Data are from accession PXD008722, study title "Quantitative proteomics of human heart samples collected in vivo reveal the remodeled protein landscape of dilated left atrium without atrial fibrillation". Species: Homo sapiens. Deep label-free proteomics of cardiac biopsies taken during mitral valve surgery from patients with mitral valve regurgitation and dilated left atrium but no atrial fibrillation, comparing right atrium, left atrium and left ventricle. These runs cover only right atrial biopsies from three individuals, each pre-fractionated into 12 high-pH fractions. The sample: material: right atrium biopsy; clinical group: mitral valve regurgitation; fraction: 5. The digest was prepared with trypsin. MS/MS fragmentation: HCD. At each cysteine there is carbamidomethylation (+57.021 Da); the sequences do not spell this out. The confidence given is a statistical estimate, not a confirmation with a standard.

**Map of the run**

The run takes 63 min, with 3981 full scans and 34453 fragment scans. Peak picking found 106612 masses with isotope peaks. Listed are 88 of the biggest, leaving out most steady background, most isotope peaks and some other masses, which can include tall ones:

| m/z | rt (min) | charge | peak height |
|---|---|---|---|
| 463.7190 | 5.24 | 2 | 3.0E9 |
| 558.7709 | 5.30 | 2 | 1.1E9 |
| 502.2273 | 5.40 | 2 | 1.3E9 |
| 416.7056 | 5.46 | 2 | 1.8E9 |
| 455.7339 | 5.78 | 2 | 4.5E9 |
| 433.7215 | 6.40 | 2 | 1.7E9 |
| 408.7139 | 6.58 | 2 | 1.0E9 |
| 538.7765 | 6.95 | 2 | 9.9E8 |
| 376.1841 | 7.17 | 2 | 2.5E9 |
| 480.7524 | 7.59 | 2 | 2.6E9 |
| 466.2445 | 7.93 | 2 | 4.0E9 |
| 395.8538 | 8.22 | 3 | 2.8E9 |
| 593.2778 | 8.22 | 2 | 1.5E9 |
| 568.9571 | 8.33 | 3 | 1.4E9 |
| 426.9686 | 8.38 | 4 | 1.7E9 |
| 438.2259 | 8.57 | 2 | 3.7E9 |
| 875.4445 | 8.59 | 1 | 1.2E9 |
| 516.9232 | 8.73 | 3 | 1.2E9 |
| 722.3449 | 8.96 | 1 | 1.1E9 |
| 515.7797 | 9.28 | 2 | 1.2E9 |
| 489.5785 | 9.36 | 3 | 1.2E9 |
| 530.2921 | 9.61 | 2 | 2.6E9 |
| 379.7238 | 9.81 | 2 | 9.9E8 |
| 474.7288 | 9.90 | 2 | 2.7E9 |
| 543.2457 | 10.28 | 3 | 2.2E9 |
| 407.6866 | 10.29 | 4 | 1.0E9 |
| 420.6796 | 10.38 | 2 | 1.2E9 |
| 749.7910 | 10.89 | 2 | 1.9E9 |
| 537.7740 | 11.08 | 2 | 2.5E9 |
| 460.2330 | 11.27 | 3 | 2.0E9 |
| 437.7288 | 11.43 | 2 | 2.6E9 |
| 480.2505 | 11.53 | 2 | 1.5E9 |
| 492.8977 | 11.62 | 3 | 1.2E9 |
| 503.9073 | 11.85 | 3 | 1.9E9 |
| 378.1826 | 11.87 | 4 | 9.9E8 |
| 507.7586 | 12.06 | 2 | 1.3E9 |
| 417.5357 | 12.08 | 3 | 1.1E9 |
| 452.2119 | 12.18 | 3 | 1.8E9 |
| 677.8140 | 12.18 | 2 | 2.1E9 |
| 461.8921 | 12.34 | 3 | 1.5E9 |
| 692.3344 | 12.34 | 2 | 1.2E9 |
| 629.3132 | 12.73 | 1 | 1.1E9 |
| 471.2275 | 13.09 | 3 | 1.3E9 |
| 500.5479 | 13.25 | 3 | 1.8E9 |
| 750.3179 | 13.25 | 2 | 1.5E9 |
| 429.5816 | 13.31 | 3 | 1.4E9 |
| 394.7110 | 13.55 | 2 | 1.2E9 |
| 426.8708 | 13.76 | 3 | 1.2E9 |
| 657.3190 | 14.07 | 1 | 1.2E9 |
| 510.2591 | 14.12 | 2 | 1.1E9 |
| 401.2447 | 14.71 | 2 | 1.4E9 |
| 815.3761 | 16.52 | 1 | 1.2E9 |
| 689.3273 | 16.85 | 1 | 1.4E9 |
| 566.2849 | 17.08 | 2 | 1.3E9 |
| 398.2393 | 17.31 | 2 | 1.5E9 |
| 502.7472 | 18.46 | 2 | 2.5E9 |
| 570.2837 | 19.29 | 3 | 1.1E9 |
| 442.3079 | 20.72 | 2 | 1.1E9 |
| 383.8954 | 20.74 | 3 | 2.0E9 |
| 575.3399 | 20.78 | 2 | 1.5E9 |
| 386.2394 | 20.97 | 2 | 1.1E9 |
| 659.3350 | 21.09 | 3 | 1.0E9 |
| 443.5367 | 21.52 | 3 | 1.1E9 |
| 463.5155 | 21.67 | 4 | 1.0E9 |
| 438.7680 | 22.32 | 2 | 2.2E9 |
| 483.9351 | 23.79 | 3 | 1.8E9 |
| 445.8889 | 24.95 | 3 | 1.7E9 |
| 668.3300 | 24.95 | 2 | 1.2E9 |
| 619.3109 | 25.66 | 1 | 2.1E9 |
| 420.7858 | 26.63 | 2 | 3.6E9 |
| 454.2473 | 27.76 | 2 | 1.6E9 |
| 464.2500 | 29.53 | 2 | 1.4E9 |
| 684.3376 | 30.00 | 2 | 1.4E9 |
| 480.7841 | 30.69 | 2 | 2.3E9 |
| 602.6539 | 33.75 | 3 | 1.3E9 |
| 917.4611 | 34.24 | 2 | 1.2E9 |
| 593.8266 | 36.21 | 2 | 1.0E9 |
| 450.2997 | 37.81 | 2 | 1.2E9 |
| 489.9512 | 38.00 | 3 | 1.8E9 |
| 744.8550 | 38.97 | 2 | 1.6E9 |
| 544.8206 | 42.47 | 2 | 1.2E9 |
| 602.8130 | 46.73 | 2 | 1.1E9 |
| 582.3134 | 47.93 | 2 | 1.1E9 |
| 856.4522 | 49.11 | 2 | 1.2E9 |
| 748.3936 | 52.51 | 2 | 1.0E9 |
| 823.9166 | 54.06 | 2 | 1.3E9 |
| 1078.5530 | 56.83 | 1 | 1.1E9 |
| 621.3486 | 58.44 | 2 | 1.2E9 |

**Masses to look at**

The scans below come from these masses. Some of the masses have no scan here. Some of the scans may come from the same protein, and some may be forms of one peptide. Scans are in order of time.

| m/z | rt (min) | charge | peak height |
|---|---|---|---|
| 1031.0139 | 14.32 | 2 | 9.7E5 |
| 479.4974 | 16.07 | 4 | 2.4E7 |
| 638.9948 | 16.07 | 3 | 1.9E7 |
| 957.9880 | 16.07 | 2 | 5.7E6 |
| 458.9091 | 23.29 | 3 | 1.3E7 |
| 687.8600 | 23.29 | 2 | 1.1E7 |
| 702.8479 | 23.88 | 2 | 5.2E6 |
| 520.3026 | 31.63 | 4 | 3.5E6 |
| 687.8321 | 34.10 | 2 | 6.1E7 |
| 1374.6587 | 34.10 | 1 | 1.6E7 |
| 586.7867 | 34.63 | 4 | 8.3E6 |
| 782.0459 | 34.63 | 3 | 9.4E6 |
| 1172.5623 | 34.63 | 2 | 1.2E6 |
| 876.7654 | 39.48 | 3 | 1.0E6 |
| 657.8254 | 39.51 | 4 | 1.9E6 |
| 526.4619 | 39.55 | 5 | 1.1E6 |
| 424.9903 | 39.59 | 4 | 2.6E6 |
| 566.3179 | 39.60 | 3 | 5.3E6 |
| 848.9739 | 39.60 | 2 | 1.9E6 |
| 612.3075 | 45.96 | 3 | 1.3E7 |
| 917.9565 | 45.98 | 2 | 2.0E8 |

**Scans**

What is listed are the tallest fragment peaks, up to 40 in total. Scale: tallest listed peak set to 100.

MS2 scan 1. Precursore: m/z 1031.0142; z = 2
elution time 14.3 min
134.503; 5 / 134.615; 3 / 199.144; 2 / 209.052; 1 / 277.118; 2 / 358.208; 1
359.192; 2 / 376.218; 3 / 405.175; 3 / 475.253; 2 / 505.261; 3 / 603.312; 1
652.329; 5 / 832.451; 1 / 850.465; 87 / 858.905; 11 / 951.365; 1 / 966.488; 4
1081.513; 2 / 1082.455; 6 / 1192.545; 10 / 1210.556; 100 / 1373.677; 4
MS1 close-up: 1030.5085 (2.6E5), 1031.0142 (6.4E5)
Peak identities: none made
Peptide call: no peptide assigned

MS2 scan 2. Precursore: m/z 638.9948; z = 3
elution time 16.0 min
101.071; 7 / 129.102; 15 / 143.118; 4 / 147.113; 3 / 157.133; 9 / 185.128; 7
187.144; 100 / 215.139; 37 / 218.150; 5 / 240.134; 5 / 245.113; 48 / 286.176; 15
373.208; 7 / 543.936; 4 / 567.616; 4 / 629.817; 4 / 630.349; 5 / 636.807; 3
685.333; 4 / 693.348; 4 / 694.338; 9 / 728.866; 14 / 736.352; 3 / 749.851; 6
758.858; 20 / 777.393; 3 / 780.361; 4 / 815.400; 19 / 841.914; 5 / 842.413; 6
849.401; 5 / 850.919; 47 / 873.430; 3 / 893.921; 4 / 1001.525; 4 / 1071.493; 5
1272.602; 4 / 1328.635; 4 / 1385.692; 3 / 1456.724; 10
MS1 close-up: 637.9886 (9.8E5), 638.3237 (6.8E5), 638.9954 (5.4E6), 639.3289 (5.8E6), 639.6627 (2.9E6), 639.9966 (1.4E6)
Peak identities:
101.071: immonium Q
157.133: internal LA-CO
185.128: internal LA
187.144: a2
215.139: b2
245.113: y2
286.176: b3
373.208: y3
543.936: y13³⁺
567.616: y14³⁺
629.817: y10²⁺
630.349: y5
685.333: y11-H2O²⁺
694.338: y11²⁺
749.851: y12-H2O²⁺
758.858: y12²⁺
815.400: y13²⁺
841.914: y14-H2O²⁺
842.413: y14-NH3²⁺
850.919: y14²⁺
873.430: y7
1001.525: y8
Peptide call: TLALEEEQKQDKEKPE (secure)
Source protein: Protein-cysteine N-palmitoyltransferase HHAT-like protein (HHATL, Q9HCP6)

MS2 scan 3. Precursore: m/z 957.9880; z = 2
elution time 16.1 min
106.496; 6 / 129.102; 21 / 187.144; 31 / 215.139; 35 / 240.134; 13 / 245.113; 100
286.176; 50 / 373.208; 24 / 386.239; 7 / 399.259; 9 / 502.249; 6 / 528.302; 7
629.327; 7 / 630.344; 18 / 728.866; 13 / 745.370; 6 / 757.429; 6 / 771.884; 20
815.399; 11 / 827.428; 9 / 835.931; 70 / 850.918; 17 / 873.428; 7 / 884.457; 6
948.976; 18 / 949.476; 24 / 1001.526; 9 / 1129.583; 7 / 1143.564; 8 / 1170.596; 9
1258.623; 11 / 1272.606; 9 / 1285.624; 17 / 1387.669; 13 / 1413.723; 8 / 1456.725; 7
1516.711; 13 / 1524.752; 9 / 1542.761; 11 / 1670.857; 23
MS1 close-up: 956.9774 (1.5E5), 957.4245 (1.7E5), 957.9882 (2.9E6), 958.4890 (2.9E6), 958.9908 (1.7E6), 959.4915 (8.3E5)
Same neutral mass as scan 2, at another charge and at about the same time. The peaks in common include scan 2's b3, y2, y3, y5, y7, y8, y13²⁺ and y14²⁺.
Peak identities:
187.144: a2
215.139: b2
245.113: y2
286.176: b3
373.208: y3
386.239: internal KEK
399.259: b4
502.249: y4
528.302: b5
630.344: y5
745.370: y6
771.884: b13²⁺
815.399: y13²⁺
835.931: b14²⁺
850.918: y14²⁺
873.428: y7
884.457: b15²⁺
948.976: precursor-H2O²⁺
949.476: precursor-NH3²⁺
1001.526: y8
1129.583: y9
1170.596: b10
1258.623: y10
1285.624: b11
1387.669: y11
1413.723: b12
1516.711: y12
1524.752: b13-H2O
1542.761: b13
1670.857: b14
Peptide call: TLALEEEQKQDKEKPE (secure)
Source protein: Protein-cysteine N-palmitoyltransferase HHAT-like protein (HHATL, Q9HCP6)

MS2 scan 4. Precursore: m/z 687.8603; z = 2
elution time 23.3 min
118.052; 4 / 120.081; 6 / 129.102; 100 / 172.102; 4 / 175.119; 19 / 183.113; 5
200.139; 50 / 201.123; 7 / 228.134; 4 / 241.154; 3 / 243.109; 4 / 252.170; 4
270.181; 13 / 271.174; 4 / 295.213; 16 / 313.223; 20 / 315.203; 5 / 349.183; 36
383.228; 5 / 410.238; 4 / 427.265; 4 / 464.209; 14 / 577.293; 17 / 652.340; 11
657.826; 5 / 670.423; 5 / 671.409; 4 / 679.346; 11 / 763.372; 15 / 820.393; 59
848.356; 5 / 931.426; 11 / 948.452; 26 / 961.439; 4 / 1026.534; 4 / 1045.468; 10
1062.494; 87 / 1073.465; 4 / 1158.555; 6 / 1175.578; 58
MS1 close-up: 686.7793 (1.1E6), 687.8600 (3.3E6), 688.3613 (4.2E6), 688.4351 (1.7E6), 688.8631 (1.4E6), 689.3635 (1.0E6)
Peak identities:
175.119: y1
183.113: b2-NH3
200.139: b2
228.134: internal IN
243.109: internal NQ
295.213: b3-H2O
313.223: b3
349.183: y3
410.238: b4-NH3
427.265: b4
464.209: y4
577.293: y5
652.340: y11²⁺
679.346: precursor-NH3²⁺
763.372: y6
820.393: y7
931.426: y8-NH3
948.452: y8
1026.534: b9
1045.468: y9-NH3
1062.494: y9
1158.555: y10-NH3
1175.578: y10
Peptide call: AKINQGWLDSSR (secure)
Source protein: Fermitin family homolog 2 (FERMT2, Q96AC1)

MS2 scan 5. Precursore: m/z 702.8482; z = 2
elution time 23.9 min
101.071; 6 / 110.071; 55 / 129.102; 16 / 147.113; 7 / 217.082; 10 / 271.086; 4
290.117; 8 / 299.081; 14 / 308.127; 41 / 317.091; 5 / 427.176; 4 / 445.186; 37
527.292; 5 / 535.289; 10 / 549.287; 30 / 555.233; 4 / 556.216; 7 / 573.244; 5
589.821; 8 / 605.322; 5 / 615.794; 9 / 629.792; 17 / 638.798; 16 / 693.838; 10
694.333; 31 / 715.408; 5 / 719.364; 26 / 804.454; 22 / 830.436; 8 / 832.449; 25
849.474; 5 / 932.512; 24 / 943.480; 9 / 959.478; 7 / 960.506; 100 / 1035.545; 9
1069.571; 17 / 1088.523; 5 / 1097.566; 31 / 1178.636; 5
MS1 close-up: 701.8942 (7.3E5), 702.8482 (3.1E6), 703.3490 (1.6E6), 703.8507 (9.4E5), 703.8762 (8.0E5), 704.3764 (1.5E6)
Peak identities: none made
Peptide call: not identified

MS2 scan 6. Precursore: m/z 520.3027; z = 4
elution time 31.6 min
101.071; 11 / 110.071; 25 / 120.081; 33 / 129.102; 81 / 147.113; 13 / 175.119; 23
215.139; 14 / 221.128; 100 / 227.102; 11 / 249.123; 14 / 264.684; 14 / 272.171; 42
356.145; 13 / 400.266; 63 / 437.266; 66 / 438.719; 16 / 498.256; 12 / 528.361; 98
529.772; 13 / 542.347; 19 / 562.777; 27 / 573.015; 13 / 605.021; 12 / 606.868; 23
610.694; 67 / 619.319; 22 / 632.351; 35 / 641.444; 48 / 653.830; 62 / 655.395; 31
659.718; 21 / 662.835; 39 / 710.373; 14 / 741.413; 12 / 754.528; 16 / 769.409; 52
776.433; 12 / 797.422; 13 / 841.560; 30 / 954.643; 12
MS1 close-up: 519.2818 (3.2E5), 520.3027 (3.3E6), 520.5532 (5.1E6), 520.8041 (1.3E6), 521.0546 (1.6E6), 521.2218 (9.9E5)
Peak identities:
110.071: immonium H
120.081: immonium F
175.119: y1
221.128: a2
227.102: internal PE
249.123: b2
264.684: y4²⁺
272.171: y2
356.145: internal PEE
400.266: y3
437.266: y11³⁺
498.256: b8²⁺
528.361: y4
542.347: y9²⁺
562.777: b9²⁺
606.868: y10²⁺
610.694: y15³⁺
619.319: b10²⁺
632.351: b5
641.444: y5
653.830: b11-H2O²⁺
655.395: y11²⁺
659.718: y16³⁺
662.835: b11²⁺
710.373: b12-H2O²⁺
741.413: a6
754.528: y6
769.409: b6
841.560: y7
954.643: y8
Peptide call: TFNIRHPEELSLLKKPR (secure)
Source protein: Fermitin family homolog 2 (FERMT2, Q96AC1)

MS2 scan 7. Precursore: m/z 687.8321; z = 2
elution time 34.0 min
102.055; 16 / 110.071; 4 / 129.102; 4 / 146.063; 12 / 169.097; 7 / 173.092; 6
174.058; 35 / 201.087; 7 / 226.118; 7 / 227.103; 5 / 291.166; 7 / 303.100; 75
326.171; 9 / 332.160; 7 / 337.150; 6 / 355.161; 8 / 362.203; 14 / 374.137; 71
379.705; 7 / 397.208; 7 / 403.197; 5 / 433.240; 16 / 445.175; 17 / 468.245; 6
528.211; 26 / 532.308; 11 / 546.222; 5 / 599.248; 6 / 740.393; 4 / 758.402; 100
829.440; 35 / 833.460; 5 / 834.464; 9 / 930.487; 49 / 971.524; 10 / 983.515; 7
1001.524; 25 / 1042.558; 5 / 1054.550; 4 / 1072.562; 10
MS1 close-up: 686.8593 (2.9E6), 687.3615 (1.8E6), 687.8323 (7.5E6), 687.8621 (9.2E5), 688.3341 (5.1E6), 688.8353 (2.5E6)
Peak identities:
102.055: immonium E
129.102: y1-H2O
146.063: a1
169.097: internal AP
173.092: internal AT
174.058: b1
201.087: internal EA
227.103: internal PE
291.166: y3
303.100: b2
326.171: internal PEV
362.203: y4
374.137: b3
379.705: y8²⁺
397.208: internal APEV
433.240: y5
445.175: b4
468.245: internal PEVAA
528.211: b5-H2O
532.308: y6
546.222: b5
599.248: b6-H2O
740.393: y8-H2O
758.402: y8
829.440: y9
930.487: y10
983.515: y11-H2O
1001.524: y11
1054.550: y12-H2O
1072.562: y12
Peptide call: (ac)-MEAATAPEVAAGSK (secure)
Source protein: Myosin-binding protein H-like (MYBPHL, A2RUH7)

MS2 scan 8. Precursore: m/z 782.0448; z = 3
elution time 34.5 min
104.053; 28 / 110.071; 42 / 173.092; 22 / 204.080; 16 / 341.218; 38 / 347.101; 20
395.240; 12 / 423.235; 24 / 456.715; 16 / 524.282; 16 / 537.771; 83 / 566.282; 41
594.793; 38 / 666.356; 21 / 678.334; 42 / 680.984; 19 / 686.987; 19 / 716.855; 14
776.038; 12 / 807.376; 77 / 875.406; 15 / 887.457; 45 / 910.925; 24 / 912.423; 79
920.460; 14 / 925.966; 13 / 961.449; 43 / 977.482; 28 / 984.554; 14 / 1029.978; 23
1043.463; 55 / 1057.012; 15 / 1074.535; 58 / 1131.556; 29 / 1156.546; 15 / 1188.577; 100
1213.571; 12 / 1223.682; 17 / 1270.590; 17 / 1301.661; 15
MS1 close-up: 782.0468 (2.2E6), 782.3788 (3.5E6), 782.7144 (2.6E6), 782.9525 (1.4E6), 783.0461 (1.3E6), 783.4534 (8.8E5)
Peak identities:
104.053: immonium M
110.071: immonium H
173.092: b2
395.240: a4
423.235: b4
456.715: b9²⁺
524.282: b5
537.771: y9²⁺
566.282: y10²⁺
594.793: y11²⁺
666.356: b7
678.334: y5
686.987: y19³⁺
716.855: y13²⁺
776.038: precursor-H2O³⁺
807.376: y6
875.406: y16²⁺
910.925: y17²⁺
912.423: b9
920.460: y7
961.449: y18²⁺
977.482: y8
1029.978: y19²⁺
1043.463: b10
1074.535: y9
1131.556: y10
1156.546: b11
1188.577: y11
1213.571: b12
1270.590: b13
1301.661: y12
Peptide call: TAIHTAAMDMLGGPGIESQCRK (secure)
Source protein: Hydroxysteroid dehydrogenase-like protein 2 (HSDL2, Q6YN16)

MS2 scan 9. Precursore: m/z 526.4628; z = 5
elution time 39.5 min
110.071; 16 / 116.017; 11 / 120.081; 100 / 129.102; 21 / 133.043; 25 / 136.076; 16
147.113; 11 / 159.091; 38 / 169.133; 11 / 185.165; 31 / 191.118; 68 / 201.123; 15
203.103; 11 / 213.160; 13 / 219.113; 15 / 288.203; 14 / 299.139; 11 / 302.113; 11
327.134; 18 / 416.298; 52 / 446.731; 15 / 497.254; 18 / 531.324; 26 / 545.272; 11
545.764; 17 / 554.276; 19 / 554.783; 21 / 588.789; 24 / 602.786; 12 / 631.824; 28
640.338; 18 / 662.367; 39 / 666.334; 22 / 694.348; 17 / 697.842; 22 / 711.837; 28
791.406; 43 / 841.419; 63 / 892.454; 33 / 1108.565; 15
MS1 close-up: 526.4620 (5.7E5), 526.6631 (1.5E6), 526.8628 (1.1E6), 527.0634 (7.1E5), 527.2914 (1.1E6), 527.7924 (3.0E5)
Peak identities:
110.071: immonium H
120.081: immonium F
129.102: y1-H2O
133.043: immonium C(cam)
147.113: y1
159.091: immonium W
191.118: a2
203.103: internal TT
219.113: b2
302.113: internal WD
416.298: y3
446.731: y7²⁺
497.254: y8²⁺
531.324: y4
545.272: y9-H2O²⁺
545.764: y9-NH3²⁺
554.276: y9²⁺
554.783: b9²⁺
631.824: b11²⁺
662.367: y5
711.837: b12²⁺
791.406: y6
892.454: y7
1108.565: b9
Peptide call: AFWDVHRPVPGCVNTTEMDIRK (secure)
Source protein: Regulator of G-protein signaling 6 (RGS6, P49758)

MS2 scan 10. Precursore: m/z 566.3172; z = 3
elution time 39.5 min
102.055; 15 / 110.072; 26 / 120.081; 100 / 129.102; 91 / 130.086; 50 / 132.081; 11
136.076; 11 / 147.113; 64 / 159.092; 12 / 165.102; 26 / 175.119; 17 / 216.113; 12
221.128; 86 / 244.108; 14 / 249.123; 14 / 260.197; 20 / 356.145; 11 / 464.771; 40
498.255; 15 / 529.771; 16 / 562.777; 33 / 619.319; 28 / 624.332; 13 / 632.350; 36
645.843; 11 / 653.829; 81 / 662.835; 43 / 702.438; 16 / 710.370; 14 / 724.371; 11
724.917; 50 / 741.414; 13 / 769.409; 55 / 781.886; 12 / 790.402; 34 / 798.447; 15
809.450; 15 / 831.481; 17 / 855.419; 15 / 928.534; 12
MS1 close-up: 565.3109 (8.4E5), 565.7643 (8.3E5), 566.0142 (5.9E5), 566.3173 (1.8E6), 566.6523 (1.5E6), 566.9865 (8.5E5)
Relative to scan 6, this peptide measures about 381.25 Da lighter. Recurring here: scan 6's b2, b5, b6, b8²⁺, b9²⁺, b10²⁺ and b11²⁺. Moved by the same mass, divided by the ion's charge: that scan's y4 to 147.113 (y1 here), y5 to 260.197 (y2 here), y11²⁺ to 464.771 (y8²⁺ here).
Peak identities:
102.055: immonium E
110.072: immonium H
120.081: immonium F
129.102: y1-H2O
130.086: y1-NH3
147.113: y1
221.128: a2
249.123: b2
260.197: y2
356.145: internal PEE
464.771: y8²⁺
498.255: b8²⁺
562.777: b9²⁺
619.319: b10²⁺
632.350: b5
653.829: b11-H2O²⁺
662.835: b11²⁺
702.438: y6
710.370: b12-H2O²⁺
724.917: y12²⁺
741.414: a6
769.409: b6
798.447: y13²⁺
831.481: y7
928.534: y8
Peptide call: TFNIRHPEELSLLK (secure)
Source protein: Fermitin family homolog 2 (FERMT2, Q96AC1)

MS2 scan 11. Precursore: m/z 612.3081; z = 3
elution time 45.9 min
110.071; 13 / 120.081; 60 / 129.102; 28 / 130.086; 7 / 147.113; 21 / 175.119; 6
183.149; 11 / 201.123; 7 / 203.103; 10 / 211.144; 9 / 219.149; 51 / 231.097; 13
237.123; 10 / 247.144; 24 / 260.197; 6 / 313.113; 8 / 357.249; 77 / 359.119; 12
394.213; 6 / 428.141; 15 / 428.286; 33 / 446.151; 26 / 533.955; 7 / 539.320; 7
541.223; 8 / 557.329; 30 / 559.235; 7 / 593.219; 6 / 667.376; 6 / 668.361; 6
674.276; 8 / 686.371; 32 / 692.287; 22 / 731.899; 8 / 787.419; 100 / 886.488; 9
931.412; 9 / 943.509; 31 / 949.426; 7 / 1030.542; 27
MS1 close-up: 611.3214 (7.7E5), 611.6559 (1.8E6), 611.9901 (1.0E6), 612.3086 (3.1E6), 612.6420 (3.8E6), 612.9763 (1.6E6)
Peak identities:
120.081: immonium F
129.102: y1-H2O
130.086: y1-NH3
147.113: y1
183.149: internal PL-CO
201.123: internal LS
203.103: internal TE-CO
211.144: internal PL
219.149: a2
231.097: internal TE
247.144: b2
260.197: y2
357.249: y3
359.119: internal N(deam)GAD
394.213: y7²⁺
428.286: y4
539.320: y5-H2O
557.329: y5
668.361: y6-H2O
674.276: b7-H2O
686.371: y6
692.287: b7
787.419: y7
886.488: y8
931.412: b10-H2O
943.509: y9
949.426: b10
1030.542: y10
Peptide call: VFSN(deam)GADLSGVTEEAPLK (probable)
Source protein: Alpha-1-antitrypsin (SERPINA1, P01009)

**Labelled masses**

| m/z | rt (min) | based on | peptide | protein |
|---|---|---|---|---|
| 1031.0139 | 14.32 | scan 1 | unknown | - |
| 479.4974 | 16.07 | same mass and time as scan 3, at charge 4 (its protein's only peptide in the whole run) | TLALEEEQKQDKEKPE | HHATL (rests on one peptide) |
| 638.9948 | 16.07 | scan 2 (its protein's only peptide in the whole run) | TLALEEEQKQDKEKPE | HHATL (rests on one peptide) |
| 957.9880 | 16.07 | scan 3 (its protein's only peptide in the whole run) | TLALEEEQKQDKEKPE | HHATL (rests on one peptide) |
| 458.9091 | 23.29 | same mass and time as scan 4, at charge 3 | AKINQGWLDSSR | FERMT2 |
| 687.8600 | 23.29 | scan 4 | AKINQGWLDSSR | FERMT2 |
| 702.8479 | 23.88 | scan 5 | unknown | - |
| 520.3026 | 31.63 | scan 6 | TFNIRHPEELSLLKKPR | FERMT2 |
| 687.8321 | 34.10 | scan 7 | (ac)-MEAATAPEVAAGSK | MYBPHL |
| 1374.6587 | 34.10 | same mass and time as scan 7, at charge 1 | (ac)-MEAATAPEVAAGSK | MYBPHL |
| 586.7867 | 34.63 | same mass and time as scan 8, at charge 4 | TAIHTAAMDMLGGPGIESQCRK | HSDL2 |
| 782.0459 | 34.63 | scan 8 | TAIHTAAMDMLGGPGIESQCRK | HSDL2 |
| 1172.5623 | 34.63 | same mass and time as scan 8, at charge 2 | TAIHTAAMDMLGGPGIESQCRK | HSDL2 |
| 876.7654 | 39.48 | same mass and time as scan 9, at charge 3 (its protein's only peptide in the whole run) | AFWDVHRPVPGCVNTTEMDIRK | RGS6 (rests on one peptide) |
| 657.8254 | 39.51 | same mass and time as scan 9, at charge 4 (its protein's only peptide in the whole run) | AFWDVHRPVPGCVNTTEMDIRK | RGS6 (rests on one peptide) |
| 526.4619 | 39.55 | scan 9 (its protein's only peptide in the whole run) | AFWDVHRPVPGCVNTTEMDIRK | RGS6 (rests on one peptide) |
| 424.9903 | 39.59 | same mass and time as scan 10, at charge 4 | TFNIRHPEELSLLK | FERMT2 |
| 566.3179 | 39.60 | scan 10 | TFNIRHPEELSLLK | FERMT2 |
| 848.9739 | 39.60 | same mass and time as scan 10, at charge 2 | TFNIRHPEELSLLK | FERMT2 |
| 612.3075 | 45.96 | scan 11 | VFSN(deam)GADLSGVTEEAPLK | SERPINA1 |
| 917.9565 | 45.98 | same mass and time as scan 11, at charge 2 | VFSN(deam)GADLSGVTEEAPLK | SERPINA1 |

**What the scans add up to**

- Scans 4, 6 and 10: 3 peptides of Fermitin family homolog 2 (FERMT2, Q96AC1). These scans cover residues 129-145 and 246-257 of its 680 residues.